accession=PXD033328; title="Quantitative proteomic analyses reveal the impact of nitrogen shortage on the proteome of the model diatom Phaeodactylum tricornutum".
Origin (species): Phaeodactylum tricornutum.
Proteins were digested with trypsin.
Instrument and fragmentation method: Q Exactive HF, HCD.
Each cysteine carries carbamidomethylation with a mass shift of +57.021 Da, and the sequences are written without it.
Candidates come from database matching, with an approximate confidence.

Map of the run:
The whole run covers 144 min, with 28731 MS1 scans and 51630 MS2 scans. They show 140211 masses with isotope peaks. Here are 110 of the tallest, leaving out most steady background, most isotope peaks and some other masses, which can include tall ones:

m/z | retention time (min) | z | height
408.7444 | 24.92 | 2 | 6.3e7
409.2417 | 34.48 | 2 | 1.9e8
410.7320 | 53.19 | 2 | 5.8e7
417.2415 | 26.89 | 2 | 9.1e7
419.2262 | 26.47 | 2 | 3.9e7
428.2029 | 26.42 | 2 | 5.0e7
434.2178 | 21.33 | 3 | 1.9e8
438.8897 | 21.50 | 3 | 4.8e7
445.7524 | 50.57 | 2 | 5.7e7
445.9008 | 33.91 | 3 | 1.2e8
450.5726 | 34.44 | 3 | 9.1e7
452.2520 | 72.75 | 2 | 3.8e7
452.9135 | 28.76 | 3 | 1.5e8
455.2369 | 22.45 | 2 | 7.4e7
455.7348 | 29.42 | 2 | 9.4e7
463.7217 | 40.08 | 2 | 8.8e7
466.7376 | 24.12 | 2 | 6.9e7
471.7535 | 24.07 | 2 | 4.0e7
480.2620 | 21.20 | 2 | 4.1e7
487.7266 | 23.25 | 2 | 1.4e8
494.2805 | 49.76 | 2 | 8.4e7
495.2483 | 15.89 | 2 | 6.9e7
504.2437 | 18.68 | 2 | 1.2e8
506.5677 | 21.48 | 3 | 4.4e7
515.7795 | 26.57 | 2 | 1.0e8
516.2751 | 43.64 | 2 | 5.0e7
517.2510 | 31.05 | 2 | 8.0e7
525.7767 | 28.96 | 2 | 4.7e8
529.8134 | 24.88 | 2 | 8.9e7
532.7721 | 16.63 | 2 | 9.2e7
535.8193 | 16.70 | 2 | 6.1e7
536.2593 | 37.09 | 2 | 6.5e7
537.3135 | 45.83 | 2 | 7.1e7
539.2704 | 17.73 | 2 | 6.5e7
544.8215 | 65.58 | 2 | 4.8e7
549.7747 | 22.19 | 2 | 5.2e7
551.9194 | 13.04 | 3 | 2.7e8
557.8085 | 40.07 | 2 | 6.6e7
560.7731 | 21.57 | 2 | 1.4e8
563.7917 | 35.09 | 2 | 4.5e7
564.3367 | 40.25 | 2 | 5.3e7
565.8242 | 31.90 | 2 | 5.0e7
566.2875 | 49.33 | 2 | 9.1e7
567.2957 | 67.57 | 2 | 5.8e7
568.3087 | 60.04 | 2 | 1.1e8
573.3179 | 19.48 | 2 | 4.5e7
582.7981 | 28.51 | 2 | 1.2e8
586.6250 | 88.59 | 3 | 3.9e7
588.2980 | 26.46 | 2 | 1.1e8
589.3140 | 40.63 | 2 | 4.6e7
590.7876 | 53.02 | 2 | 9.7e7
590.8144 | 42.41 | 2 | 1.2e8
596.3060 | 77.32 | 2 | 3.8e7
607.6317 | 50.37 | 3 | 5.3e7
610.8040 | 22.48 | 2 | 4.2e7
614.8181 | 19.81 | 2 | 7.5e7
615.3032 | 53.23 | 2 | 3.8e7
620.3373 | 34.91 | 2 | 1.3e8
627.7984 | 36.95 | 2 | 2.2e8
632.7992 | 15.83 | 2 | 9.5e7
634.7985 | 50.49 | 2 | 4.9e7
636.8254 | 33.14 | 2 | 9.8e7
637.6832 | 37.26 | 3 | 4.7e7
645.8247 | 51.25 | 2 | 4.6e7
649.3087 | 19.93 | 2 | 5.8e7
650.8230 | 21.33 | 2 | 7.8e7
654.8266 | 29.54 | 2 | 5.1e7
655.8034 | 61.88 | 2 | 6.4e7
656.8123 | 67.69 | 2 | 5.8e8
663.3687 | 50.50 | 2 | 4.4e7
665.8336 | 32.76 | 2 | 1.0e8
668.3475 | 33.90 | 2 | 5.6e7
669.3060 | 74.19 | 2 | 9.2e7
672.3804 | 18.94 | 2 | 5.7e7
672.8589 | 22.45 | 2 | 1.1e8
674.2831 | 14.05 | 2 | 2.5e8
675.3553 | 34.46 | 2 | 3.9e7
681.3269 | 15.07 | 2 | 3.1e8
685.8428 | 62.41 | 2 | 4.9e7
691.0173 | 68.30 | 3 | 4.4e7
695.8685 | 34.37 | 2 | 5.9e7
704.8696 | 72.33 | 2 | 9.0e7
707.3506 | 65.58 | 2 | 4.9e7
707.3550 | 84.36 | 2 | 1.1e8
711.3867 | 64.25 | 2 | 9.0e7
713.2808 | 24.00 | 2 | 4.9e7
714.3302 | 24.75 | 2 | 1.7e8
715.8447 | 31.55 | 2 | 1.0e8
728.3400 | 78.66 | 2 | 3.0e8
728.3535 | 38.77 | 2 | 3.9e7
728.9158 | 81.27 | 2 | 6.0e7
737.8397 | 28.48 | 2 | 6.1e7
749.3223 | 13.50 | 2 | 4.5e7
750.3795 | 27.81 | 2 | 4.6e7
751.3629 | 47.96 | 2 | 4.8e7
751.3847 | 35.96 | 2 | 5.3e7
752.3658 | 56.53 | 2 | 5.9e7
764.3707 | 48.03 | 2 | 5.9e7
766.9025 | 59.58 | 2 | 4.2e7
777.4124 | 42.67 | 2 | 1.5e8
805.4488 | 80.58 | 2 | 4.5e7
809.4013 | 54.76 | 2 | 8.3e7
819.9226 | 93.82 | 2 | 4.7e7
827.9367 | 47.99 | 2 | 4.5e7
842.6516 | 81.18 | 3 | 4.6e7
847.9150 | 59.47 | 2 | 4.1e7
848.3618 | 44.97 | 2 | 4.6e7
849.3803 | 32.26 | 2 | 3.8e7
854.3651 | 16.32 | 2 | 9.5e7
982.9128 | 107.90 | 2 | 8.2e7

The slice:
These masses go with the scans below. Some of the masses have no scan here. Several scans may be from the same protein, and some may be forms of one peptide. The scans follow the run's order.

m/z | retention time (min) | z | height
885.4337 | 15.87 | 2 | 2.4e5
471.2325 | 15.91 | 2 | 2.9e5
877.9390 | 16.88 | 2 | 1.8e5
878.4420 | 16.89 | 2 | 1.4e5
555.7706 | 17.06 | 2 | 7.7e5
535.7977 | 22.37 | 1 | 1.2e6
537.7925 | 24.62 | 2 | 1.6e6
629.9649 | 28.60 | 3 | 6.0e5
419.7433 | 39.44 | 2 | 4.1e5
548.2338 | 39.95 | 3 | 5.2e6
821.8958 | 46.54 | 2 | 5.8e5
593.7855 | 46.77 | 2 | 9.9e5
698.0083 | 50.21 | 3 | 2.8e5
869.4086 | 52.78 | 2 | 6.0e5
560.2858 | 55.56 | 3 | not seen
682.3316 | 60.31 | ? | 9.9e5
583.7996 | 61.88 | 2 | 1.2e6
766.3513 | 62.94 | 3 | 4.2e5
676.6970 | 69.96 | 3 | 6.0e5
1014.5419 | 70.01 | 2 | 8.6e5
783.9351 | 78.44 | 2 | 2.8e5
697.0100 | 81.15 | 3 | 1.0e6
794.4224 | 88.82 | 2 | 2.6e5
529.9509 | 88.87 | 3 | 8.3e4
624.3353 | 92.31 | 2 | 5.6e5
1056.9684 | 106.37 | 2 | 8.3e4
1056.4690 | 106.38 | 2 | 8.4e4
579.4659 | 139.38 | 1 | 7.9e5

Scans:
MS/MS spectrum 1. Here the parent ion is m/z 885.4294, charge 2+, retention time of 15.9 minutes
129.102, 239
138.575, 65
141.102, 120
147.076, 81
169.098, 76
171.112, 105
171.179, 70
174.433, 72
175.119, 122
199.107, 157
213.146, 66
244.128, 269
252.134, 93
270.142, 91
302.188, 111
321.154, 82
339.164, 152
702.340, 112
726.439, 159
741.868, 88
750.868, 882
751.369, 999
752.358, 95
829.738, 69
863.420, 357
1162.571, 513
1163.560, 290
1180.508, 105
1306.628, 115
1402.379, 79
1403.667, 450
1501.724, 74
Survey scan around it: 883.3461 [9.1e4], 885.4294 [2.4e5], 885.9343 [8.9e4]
Peptide call: TPAPPGSPTTPSSSSTAAR, 0.90
From: a variant or close relative of Uncharacterized protein (PTTT1_LOCUS9340, A0A8J9S465)
Fragment ions: 141.102 = internal PA-CO, 169.098 = internal PA, 171.112 = a2, 175.119 = y1, 199.107 = b2, 244.128 = internal TAA, 252.134 = b3-H2O, 270.142 = b3, 339.164 = internal PPGS, 702.340 = y15²⁺, 741.868 = y16-H2O²⁺, 750.868 = y16²⁺, 751.369 = y16²⁺+i, 863.420 = y9, 1162.571 = y12, 1306.628 = y14, 1403.667 = y15

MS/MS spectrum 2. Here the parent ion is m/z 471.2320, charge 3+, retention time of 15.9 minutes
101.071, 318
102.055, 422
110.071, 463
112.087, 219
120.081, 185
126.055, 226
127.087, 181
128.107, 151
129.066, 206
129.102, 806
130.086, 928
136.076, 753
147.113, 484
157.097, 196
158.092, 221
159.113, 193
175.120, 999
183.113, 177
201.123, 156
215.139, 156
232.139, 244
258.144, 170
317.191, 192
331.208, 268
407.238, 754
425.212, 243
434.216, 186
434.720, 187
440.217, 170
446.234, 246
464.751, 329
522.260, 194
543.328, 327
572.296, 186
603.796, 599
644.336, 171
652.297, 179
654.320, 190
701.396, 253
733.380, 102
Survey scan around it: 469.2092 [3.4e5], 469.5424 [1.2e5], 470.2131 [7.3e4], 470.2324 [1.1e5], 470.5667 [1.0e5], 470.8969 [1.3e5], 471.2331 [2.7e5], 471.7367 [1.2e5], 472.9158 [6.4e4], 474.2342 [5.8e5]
Peptide call: TTYDDNRPTLGR picked at isotope +3, 0.99
From: Thiamine-phosphate pyrophosphorylase (PTTT1_LOCUS39751, A0A8J9TIZ6)
Fragment ions: 112.087 = immonium R-NH3, 136.076 = immonium Y, 158.092 = y1-NH3, 175.120 = y1, 232.139 = y2, 407.238 = y7²⁺, 464.751 = y8²⁺, 522.260 = y9²⁺, 543.328 = y5, 603.796 = y10²⁺, 654.320 = y11²⁺

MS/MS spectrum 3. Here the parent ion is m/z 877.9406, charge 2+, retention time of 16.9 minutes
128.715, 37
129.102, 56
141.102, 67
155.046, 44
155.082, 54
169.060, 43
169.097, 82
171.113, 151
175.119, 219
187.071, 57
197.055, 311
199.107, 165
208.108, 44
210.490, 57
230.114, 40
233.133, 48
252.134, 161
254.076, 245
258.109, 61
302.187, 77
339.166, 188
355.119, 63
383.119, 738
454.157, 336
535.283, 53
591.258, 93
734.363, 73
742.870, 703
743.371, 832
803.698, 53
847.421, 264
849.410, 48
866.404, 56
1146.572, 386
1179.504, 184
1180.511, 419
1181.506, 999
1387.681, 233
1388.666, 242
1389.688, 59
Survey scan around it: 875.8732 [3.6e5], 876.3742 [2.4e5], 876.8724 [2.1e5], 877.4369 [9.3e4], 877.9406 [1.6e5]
Peptide call: TPAPPGSPTTPASSSTAAR picked at isotope +1, 0.90
From: Uncharacterized protein (PTTT1_LOCUS9340, A0A8J9S465)
Fragment ions: 171.113 = a2, 175.119 = y1, 199.107 = b2, 252.134 = b3-H2O, 339.166 = internal PPGS, 742.870 = y16²⁺, 743.371 = y16²⁺+i, 847.421 = y9, 1146.572 = y12, 1387.681 = y15

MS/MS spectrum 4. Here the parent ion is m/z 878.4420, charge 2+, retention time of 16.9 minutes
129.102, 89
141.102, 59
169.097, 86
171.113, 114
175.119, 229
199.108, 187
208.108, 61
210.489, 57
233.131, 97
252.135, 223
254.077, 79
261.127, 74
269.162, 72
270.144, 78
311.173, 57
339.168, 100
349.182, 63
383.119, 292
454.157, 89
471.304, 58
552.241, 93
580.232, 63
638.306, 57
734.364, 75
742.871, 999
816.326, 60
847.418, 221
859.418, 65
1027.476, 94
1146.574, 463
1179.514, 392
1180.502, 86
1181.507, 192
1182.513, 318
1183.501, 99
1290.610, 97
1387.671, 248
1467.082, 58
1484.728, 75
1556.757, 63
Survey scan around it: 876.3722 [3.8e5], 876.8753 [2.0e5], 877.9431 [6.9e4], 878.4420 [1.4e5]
Peptide call: TPAPPGSPTTPASSSTAAR picked at isotope +2, 0.90
From: Uncharacterized protein (PTTT1_LOCUS9340, A0A8J9S465)
Fragment ions: 141.102 = internal PA-CO, 169.097 = internal PA, 171.113 = a2, 175.119 = y1, 199.108 = b2, 252.135 = b3-H2O, 270.144 = b3, 349.182 = b4-H2O, 734.364 = y16-NH3²⁺, 742.871 = y16²⁺, 847.418 = y9, 1146.574 = y12, 1290.610 = y14, 1387.671 = y15, 1484.728 = y16

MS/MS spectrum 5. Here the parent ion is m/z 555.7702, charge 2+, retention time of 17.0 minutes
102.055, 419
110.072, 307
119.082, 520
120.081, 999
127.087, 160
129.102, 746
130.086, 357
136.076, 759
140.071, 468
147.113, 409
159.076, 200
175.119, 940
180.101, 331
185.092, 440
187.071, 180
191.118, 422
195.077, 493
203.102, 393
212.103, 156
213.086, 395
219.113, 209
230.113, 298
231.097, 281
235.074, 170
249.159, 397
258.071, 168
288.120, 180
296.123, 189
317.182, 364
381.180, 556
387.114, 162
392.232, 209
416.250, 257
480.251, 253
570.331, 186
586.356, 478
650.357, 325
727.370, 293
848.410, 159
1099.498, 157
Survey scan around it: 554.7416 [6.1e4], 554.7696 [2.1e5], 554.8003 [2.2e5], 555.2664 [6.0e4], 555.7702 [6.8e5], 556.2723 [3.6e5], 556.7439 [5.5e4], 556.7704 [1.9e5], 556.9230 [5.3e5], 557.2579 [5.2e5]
Peptide call: ETTEGLVSM[+15.9949]K, 0.99
From: Elongation factor Ts, mitochondrial (PTTT1_LOCUS1977, A0A8J9X060)
Fragment ions: 102.055 = a1, 129.102 = y1-H2O, 130.086 = y1-NH3, 147.113 = y1, 203.102 = a2, 213.086 = b2-H2O, 231.097 = b2, 288.120 = internal TEG, 317.182 = y3-CH4SO, 381.180 = y3, 416.250 = y4-CH4SO, 480.251 = y4, 586.356 = y6-CH4SO, 650.357 = y6

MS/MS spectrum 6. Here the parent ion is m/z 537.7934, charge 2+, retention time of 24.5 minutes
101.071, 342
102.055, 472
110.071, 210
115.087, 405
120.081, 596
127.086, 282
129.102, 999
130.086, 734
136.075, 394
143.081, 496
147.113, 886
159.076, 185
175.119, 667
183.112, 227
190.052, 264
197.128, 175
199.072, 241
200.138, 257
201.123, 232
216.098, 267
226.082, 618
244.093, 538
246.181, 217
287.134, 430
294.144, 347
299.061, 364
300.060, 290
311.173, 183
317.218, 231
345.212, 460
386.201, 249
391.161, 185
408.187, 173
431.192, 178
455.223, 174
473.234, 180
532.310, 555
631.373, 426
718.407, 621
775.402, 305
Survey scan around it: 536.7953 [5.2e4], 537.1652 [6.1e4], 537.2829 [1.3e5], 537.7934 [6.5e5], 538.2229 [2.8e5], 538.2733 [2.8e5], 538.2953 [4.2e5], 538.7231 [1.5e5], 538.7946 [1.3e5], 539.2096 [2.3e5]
Peptide call: ENLSVTNAVK, 0.99
From: Elongation factor Ts, mitochondrial (PTTT1_LOCUS1977, A0A8J9X060)
Fragment ions: 102.055 = a1, 129.102 = y1-H2O, 130.086 = y1-NH3, 147.113 = y1, 216.098 = a2, 226.082 = b2-H2O, 244.093 = b2, 246.181 = y2, 287.134 = internal TNA, 317.218 = y3, 386.201 = internal VTNA, 532.310 = y5, 631.373 = y6, 718.407 = y7

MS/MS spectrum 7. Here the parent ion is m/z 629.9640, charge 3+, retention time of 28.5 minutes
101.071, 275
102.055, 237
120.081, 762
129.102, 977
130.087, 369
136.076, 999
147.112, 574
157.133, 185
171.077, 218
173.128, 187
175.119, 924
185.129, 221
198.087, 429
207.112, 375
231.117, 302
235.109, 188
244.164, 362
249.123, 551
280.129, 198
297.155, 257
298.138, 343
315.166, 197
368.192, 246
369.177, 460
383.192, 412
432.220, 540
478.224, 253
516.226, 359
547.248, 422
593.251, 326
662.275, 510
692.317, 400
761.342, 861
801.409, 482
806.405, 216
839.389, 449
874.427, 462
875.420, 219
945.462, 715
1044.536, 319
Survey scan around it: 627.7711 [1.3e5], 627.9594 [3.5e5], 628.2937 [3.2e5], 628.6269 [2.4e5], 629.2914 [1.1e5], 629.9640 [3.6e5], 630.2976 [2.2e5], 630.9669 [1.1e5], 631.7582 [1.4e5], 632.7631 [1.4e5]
Peptide call: EFTESFAM[+15.9949]KPNAAETAK, 0.60
From: E2 ubiquitin-conjugating enzyme (PHATRDRAFT_36198, B7G0N3), if the peptide is right
Fragment ions: 102.055 = a1, 120.081 = immonium F, 129.102 = y1-H2O, 130.087 = y1-NH3, 147.112 = y1, 249.123 = a2, 801.409 = y8

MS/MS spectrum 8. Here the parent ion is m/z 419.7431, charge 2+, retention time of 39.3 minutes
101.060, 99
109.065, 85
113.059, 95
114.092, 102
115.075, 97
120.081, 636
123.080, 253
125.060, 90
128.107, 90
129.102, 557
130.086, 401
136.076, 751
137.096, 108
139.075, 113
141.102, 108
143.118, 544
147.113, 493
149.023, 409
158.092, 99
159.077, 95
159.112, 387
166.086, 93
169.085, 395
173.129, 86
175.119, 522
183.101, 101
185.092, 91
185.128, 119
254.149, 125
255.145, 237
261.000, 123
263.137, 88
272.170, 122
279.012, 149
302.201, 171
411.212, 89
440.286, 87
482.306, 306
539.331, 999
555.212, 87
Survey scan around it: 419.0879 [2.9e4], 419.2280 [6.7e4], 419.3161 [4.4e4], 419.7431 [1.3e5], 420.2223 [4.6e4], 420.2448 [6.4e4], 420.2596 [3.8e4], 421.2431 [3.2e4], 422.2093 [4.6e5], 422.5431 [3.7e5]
Peptide call: [+42.0106]-ASVGPLPR, 0.75
From: E2 ubiquitin-conjugating enzyme (PHATRDRAFT_36198, B7G0N3), if the peptide is right
Fragment ions: 158.092 = y1-NH3, 175.119 = y1, 254.149 = internal VGP, 255.145 = y2-NH3, 272.170 = y2, 482.306 = y4, 539.331 = y5

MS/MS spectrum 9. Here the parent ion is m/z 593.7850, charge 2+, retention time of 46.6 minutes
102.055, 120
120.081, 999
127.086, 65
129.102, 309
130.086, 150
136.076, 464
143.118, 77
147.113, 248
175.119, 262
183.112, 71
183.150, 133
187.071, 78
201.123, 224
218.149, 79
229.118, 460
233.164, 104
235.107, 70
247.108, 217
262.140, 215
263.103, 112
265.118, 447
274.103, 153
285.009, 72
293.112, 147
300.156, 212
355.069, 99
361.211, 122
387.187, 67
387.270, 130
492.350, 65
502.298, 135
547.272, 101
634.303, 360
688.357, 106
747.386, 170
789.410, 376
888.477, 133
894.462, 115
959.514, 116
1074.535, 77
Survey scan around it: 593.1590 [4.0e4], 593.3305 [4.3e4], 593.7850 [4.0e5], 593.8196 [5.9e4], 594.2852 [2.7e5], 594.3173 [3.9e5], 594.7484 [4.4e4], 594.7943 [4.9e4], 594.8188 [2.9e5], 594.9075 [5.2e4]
Peptide call: EYFLSGEVDK, 0.99
From: Uncharacterized protein (PTTT1_LOCUS1500, A0A8J9X0P3)
Fragment ions: 102.055 = a1, 120.081 = immonium F, 129.102 = y1-H2O, 130.086 = y1-NH3, 136.076 = immonium Y, 147.113 = y1, 183.112 = internal LS-H2O, 187.071 = internal GE, 201.123 = internal LS, 262.140 = y2, 265.118 = a2, 274.103 = internal SGE, 293.112 = b2, 361.211 = y3, 387.187 = internal LSGE, 547.272 = y5, 634.303 = y6, 747.386 = y7, 894.462 = y8
Probably mixed in: IDAVTADDLVR, 2+, precursor 594.32. Ions: 175.119 = y1, 229.118 = b2, 300.156 = b3, 387.270 = y3, 502.298 = y4, 688.357 = y6, 789.410 = y7, 888.477 = y8, 959.514 = y9, 1074.535 = y10

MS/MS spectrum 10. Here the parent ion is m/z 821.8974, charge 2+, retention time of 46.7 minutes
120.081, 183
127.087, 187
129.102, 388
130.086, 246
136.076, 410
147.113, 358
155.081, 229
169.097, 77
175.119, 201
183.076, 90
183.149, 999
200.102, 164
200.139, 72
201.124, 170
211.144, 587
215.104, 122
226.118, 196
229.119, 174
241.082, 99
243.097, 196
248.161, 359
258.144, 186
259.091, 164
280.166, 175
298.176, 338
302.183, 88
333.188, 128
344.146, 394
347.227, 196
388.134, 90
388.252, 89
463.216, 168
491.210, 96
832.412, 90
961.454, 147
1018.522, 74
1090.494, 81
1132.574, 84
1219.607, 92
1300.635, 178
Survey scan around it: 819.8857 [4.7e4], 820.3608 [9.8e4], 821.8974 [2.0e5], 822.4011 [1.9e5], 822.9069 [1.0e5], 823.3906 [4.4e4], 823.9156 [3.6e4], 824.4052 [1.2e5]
Peptide call: PLSYYEEDEAVVTK, 0.75
From: Uncharacterized protein (PTTT1_LOCUS1500, A0A8J9X0P3), if the peptide is right
Fragment ions: 129.102 = y1-H2O, 130.086 = y1-NH3, 136.076 = immonium Y, 147.113 = y1, 183.149 = a2, 201.124 = internal LS, 211.144 = b2, 241.082 = internal EE-H2O, 248.161 = y2, 259.091 = internal EE, 280.166 = b3-H2O, 298.176 = b3, 347.227 = y3

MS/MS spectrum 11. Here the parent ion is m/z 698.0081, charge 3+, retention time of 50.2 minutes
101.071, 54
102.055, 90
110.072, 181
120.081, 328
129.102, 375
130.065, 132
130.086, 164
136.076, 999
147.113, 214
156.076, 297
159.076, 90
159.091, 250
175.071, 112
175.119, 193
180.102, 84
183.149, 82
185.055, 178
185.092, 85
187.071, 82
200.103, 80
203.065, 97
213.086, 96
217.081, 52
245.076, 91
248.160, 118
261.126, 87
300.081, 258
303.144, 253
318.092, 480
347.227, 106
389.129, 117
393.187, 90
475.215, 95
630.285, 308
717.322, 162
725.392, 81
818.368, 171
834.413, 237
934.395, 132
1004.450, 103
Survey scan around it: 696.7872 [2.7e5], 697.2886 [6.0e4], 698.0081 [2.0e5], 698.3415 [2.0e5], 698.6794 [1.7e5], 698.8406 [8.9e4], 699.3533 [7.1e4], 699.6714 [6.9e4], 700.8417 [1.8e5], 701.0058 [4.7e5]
Peptide call: YSAKPLSYYEEDEAVVTK, 0.60
From: Uncharacterized protein (PTTT1_LOCUS1500, A0A8J9X0P3), if the peptide is right
Fragment ions: 102.055 = immonium E, 129.102 = y1-H2O, 130.086 = y1-NH3, 136.076 = immonium Y, 147.113 = y1, 248.160 = y2, 347.227 = y3

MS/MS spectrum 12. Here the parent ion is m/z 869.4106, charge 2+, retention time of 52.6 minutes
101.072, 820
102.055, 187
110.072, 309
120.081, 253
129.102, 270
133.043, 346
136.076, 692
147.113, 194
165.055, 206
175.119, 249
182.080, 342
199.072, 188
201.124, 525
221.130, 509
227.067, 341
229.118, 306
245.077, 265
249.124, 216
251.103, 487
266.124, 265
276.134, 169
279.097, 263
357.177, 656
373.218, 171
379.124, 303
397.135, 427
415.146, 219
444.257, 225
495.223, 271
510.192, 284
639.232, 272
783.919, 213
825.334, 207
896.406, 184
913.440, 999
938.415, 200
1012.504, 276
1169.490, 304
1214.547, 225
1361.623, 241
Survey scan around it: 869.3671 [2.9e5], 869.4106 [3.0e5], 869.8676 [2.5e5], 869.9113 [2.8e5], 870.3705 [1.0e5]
Peptide call: DLQVLGDTCQISCTK, 0.90
From: DNA sliding clamp PCNA (PCNA, B7G5K3)
Fragment ions: 101.072 = immonium Q, 129.102 = y1-H2O, 133.043 = immonium C(cam), 147.113 = y1, 201.124 = a2, 229.118 = b2, 357.177 = b3, 495.223 = y4, 1169.490 = y10

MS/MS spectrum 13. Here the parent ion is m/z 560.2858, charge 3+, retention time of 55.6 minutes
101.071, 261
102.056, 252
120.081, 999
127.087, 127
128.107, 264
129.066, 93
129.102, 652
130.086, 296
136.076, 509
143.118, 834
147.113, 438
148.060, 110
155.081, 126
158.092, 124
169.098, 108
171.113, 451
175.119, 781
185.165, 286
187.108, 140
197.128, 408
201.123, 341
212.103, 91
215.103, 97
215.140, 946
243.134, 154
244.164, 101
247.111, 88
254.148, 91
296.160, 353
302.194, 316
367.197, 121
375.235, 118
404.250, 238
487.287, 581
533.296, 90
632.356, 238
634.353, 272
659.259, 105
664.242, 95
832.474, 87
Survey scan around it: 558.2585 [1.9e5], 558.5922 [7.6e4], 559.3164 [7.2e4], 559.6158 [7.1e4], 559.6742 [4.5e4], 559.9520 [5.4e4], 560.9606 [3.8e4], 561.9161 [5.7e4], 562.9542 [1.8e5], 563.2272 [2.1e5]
Peptide call: VDGSDAGTAASIVELSGK picked at isotope +2, 0.90
From: Elongation factor Ts, mitochondrial (PTTT1_LOCUS1977, A0A8J9X060)
Fragment ions: 102.056 = immonium E, 129.102 = y1-H2O, 130.086 = y1-NH3, 147.113 = y1, 187.108 = a2, 215.103 = b2, 404.250 = y4, 533.296 = y5, 632.356 = y6, 832.474 = y8

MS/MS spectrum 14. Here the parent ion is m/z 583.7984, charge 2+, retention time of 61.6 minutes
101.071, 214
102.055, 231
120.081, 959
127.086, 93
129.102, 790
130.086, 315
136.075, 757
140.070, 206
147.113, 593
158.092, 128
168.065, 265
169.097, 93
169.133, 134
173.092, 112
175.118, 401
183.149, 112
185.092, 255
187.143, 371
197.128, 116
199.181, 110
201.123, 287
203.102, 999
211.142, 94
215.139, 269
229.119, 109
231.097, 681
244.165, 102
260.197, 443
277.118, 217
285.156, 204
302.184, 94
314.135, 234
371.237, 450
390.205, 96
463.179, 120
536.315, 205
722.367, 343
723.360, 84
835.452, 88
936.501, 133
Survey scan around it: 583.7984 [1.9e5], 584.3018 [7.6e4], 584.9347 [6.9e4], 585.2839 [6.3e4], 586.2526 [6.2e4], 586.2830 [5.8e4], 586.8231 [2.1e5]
Peptide call: TETIADFELK, 0.99
From: DNA sliding clamp PCNA (PCNA, B7G5K3)
Fragment ions: 102.055 = immonium E, 120.081 = immonium F, 129.102 = y1-H2O, 130.086 = y1-NH3, 147.113 = y1, 187.143 = internal TI-CO, 197.128 = internal TI-H2O, 203.102 = a2, 215.139 = internal TI, 231.097 = b2, 260.197 = y2, 277.118 = internal FE, 314.135 = b3-H2O, 390.205 = internal FEL, 463.179 = internal ADFE, 722.367 = y6, 835.452 = y7, 936.501 = y8

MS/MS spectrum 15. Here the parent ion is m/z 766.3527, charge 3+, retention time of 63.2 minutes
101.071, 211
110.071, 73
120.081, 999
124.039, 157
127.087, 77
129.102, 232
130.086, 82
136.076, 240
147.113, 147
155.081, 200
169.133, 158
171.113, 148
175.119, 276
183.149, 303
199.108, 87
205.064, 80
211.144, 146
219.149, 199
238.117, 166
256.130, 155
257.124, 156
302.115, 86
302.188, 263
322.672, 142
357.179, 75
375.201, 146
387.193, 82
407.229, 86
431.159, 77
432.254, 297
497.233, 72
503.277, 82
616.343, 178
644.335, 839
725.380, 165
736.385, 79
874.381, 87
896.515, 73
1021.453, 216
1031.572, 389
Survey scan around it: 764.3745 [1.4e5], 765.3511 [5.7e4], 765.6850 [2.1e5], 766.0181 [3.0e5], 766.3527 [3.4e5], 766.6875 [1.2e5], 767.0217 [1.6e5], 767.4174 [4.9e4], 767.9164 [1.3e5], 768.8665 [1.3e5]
Peptide call: TPGTSAPIFSADEFDDPDKER picked at isotope +2, 0.90
From: Uncharacterized protein (PTTT1_LOCUS9340, A0A8J9S465)
Fragment ions: 120.081 = immonium F, 127.087 = internal PG-CO, 155.081 = internal PG, 171.113 = a2, 175.119 = y1, 183.149 = internal PI-CO, 199.108 = b2, 211.144 = internal PI, 238.117 = b3-H2O, 256.130 = b3, 322.672 = y5²⁺, 357.179 = b4, 432.254 = y3, 497.233 = b6-H2O, 644.335 = y5, 725.380 = b8, 874.381 = y7, 1021.453 = y8

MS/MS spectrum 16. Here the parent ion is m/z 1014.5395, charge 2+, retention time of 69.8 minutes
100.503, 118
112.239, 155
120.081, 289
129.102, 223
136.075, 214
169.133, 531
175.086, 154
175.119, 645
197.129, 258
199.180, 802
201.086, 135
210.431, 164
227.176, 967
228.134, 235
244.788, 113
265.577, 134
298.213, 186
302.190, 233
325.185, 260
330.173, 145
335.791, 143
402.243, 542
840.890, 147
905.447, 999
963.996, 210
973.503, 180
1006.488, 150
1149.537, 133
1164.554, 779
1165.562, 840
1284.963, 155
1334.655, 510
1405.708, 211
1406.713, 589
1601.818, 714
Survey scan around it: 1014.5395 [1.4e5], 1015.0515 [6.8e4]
Peptide call: LIAEPVAGISATPYQDNLR, 0.99
From: E2 ubiquitin-conjugating enzyme (PHATRDRAFT_36198, B7G0N3)
Fragment ions: 136.075 = immonium Y, 169.133 = internal PV-CO, 175.119 = y1, 197.129 = internal PV, 199.180 = a2, 201.086 = internal AE, 227.176 = b2, 228.134 = internal NL, 298.213 = b3, 325.185 = internal PVAG, 402.243 = y3, 905.447 = y7, 1006.488 = y8, 1164.554 = y10, 1165.562 = y10+i, 1334.655 = y12, 1405.708 = y13, 1601.818 = y15

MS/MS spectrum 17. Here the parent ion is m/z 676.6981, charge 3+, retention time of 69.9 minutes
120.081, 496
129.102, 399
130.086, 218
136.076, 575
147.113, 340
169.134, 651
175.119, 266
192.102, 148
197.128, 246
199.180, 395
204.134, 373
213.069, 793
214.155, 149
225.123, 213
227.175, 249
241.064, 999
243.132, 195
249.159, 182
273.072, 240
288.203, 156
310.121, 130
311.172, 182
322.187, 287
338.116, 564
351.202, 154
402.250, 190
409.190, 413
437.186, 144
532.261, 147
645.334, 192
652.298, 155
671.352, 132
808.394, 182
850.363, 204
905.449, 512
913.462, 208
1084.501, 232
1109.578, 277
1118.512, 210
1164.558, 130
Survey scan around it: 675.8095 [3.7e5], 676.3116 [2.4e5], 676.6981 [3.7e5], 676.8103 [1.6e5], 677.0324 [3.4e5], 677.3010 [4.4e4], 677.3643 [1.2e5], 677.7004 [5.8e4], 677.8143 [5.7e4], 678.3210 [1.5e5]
Same neutral mass as scan 16, in a different charge state and at about the same time. Shared peaks include scan 16's b2, y1, y3, y7 and y10.
Peptide call: LIAEPVAGISATPYQDNLR, 0.90
From: E2 ubiquitin-conjugating enzyme (PHATRDRAFT_36198, B7G0N3)
Fragment ions: 136.076 = immonium Y, 175.119 = y1, 199.180 = a2, 227.175 = b2, 288.203 = y2, 402.250 = y3, 645.334 = y5, 808.394 = y6, 905.449 = y7, 1164.558 = y10

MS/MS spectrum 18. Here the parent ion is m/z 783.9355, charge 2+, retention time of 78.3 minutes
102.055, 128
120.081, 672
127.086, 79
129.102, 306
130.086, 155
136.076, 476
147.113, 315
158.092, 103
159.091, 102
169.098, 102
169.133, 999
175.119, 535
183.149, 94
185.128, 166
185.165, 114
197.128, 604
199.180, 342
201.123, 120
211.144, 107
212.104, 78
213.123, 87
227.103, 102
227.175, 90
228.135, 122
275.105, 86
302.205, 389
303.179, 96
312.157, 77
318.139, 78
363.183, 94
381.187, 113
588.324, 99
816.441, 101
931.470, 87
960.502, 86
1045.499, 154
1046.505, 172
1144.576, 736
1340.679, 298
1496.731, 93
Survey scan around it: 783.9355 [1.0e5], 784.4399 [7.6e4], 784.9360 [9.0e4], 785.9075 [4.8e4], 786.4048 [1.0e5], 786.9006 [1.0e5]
Peptide call: ILPVVNDEVWVQR, 0.99
From: Thiamine-phosphate pyrophosphorylase (PTTT1_LOCUS39751, A0A8J9TIZ6)
Fragment ions: 102.055 = immonium E, 158.092 = y1-NH3, 159.091 = immonium W, 175.119 = y1, 199.180 = a2, 227.175 = b2, 303.179 = y2, 588.324 = y4, 816.441 = y6, 931.470 = y7, 1045.499 = y8, 1046.505 = y8+i, 1144.576 = y9, 1340.679 = y11

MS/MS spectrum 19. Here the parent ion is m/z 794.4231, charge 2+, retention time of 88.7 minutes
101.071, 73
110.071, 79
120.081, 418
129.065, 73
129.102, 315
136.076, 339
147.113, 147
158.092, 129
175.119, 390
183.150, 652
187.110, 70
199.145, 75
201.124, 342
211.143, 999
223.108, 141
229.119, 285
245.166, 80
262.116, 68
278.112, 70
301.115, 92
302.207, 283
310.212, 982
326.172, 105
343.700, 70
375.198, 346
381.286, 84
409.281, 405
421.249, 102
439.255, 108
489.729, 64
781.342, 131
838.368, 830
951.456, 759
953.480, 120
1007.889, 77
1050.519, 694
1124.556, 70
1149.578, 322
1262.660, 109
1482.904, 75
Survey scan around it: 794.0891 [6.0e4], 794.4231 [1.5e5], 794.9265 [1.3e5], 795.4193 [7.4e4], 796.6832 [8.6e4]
Peptide call: EVPLVVIGGFSDAER, 0.99
From: Thiamine-phosphate pyrophosphorylase (PTTT1_LOCUS39751, A0A8J9TIZ6)
Fragment ions: 120.081 = immonium F, 158.092 = y1-NH3, 175.119 = y1, 183.150 = internal PL-CO, 199.145 = internal VV, 201.124 = a2, 211.143 = internal PL, 229.119 = b2, 262.116 = internal GGF, 310.212 = internal VPL, 326.172 = b3, 375.198 = y3, 409.281 = internal VPLV, 421.249 = b4-H2O, 439.255 = b4, 781.342 = y7, 838.368 = y8, 951.456 = y9, 1050.519 = y10, 1149.578 = y11, 1262.660 = y12

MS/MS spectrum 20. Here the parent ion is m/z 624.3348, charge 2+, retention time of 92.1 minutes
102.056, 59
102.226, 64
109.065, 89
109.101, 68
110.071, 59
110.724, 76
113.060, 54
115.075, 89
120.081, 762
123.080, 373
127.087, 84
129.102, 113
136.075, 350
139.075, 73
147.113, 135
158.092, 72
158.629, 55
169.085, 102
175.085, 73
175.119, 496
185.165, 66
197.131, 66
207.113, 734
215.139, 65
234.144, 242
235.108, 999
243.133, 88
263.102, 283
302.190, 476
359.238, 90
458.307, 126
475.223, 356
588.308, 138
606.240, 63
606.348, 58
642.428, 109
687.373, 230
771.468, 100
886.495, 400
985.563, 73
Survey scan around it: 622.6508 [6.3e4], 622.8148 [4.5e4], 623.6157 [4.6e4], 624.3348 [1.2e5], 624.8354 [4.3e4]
Peptide call: DFVDEAIVAIR, 0.99
From: Elongation factor Ts, mitochondrial (PTTT1_LOCUS1977, A0A8J9X060)
Fragment ions: 102.056 = immonium E, 120.081 = immonium F, 158.092 = y1-NH3, 175.119 = y1, 235.108 = a2, 263.102 = b2, 359.238 = y3, 458.307 = y4, 606.240 = b5, 642.428 = y6, 771.468 = y7, 886.495 = y8, 985.563 = y9

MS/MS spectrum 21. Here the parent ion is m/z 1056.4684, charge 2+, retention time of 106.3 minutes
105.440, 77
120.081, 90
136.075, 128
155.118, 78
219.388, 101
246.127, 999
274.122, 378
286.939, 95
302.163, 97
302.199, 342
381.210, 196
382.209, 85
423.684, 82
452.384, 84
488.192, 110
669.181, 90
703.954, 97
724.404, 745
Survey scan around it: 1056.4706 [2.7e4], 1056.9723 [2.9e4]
Peptide call: CIYDDQCVFADPFVSFK picked at isotope +1, 0.60
From: Uncharacterized protein (PTTT1_LOCUS1500, A0A8J9X0P3), if the peptide is right
Fragment ions: 120.081 = immonium F, 136.075 = immonium Y, 246.127 = a2, 274.122 = b2, 381.210 = y3, 724.404 = y6

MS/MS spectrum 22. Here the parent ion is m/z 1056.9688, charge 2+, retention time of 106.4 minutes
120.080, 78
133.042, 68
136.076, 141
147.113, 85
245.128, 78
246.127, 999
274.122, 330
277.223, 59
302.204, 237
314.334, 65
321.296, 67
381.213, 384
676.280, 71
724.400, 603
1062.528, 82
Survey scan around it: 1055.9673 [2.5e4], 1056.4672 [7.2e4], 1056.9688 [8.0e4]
Peptide call: CIYDDQCVFADPFVSFK picked at isotope +2, 0.90
From: Uncharacterized protein (PTTT1_LOCUS1500, A0A8J9X0P3)
Fragment ions: 120.080 = immonium F, 133.042 = a1, 136.076 = immonium Y, 147.113 = y1, 245.128 = internal PF, 246.127 = a2, 274.122 = b2, 381.213 = y3, 724.400 = y6

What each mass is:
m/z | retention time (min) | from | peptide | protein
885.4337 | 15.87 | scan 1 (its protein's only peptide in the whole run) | TPAPPGSPTTPSSSSTAAR | a variant or close relative of Uncharacterized protein (A0A8J9S465) (rests on one peptide)
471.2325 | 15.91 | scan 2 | TTYDDNRPTLGR picked at isotope +3 | Thiamine-phosphate pyrophosphorylase (A0A8J9TIZ6)
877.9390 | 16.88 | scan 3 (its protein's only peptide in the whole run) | TPAPPGSPTTPASSSTAAR picked at isotope +1 | Uncharacterized protein (A0A8J9S465) (rests on one peptide)
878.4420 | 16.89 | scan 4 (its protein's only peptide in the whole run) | TPAPPGSPTTPASSSTAAR picked at isotope +2 | Uncharacterized protein (A0A8J9S465) (rests on one peptide)
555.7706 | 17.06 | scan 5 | ETTEGLVSM[+15.9949]K | Elongation factor Ts, mitochondrial (A0A8J9X060)
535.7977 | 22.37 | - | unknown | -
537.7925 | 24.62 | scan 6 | ENLSVTNAVK | Elongation factor Ts, mitochondrial (A0A8J9X060)
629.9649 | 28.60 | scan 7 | EFTESFAM[+15.9949]KPNAAETAK (uncertain) | E2 ubiquitin-conjugating enzyme (B7G0N3), if the peptide is right
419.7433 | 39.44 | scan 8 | [+42.0106]-ASVGPLPR (uncertain) | E2 ubiquitin-conjugating enzyme (B7G0N3), if the peptide is right
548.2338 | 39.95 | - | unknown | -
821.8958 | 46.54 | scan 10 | PLSYYEEDEAVVTK (uncertain) | Uncharacterized protein (A0A8J9X0P3), if the peptide is right
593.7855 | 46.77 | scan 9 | EYFLSGEVDK | Uncharacterized protein (A0A8J9X0P3)
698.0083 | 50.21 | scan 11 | YSAKPLSYYEEDEAVVTK (uncertain) | Uncharacterized protein (A0A8J9X0P3), if the peptide is right
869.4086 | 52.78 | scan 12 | DLQVLGDTCQISCTK | PCNA
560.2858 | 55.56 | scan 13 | VDGSDAGTAASIVELSGK picked at isotope +2 | Elongation factor Ts, mitochondrial (A0A8J9X060)
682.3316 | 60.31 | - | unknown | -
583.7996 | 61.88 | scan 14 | TETIADFELK | PCNA
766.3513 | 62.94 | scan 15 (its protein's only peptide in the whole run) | TPGTSAPIFSADEFDDPDKER picked at isotope +2 | Uncharacterized protein (A0A8J9S465) (rests on one peptide)
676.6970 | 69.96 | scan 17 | LIAEPVAGISATPYQDNLR | E2 ubiquitin-conjugating enzyme (B7G0N3)
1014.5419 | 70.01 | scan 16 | LIAEPVAGISATPYQDNLR | E2 ubiquitin-conjugating enzyme (B7G0N3)
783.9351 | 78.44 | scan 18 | ILPVVNDEVWVQR | Thiamine-phosphate pyrophosphorylase (A0A8J9TIZ6)
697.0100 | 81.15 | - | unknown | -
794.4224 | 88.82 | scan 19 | EVPLVVIGGFSDAER | Thiamine-phosphate pyrophosphorylase (A0A8J9TIZ6)
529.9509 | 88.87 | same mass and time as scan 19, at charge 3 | EVPLVVIGGFSDAER | Thiamine-phosphate pyrophosphorylase (A0A8J9TIZ6)
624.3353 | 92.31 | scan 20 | DFVDEAIVAIR | Elongation factor Ts, mitochondrial (A0A8J9X060)
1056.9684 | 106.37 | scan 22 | CIYDDQCVFADPFVSFK picked at isotope +2 | Uncharacterized protein (A0A8J9X0P3)
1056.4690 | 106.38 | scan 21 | CIYDDQCVFADPFVSFK picked at isotope +1 (uncertain) | Uncharacterized protein (A0A8J9X0P3), if the peptide is right
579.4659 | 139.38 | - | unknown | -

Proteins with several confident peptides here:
- Scans 1, 3, 4 and 15: 3 peptides of Uncharacterized protein (PTTT1_LOCUS9340, A0A8J9S465) or of its close relatives.
- Scans 2, 18 and 19: 3 peptides of Thiamine-phosphate pyrophosphorylase (PTTT1_LOCUS39751, A0A8J9TIZ6). These scans cover residues 368-392 and 530-544 of its 580 residues.
- Scans 5, 6, 13 and 20: 4 peptides of Elongation factor Ts, mitochondrial (PTTT1_LOCUS1977, A0A8J9X060). These scans cover residues 52-61, 124-144 and 160-177 of its 284 residues.
- Scans 9 and 22: 2 peptides of Uncharacterized protein (PTTT1_LOCUS1500, A0A8J9X0P3). These scans cover residues 111-137 of its 218 residues. Scans 10, 11 and 21 may belong here too.
- Scans 12 and 14: 2 peptides of DNA sliding clamp PCNA (PCNA, B7G5K3). These scans cover residues 108-117 and 150-164 of its 260 residues.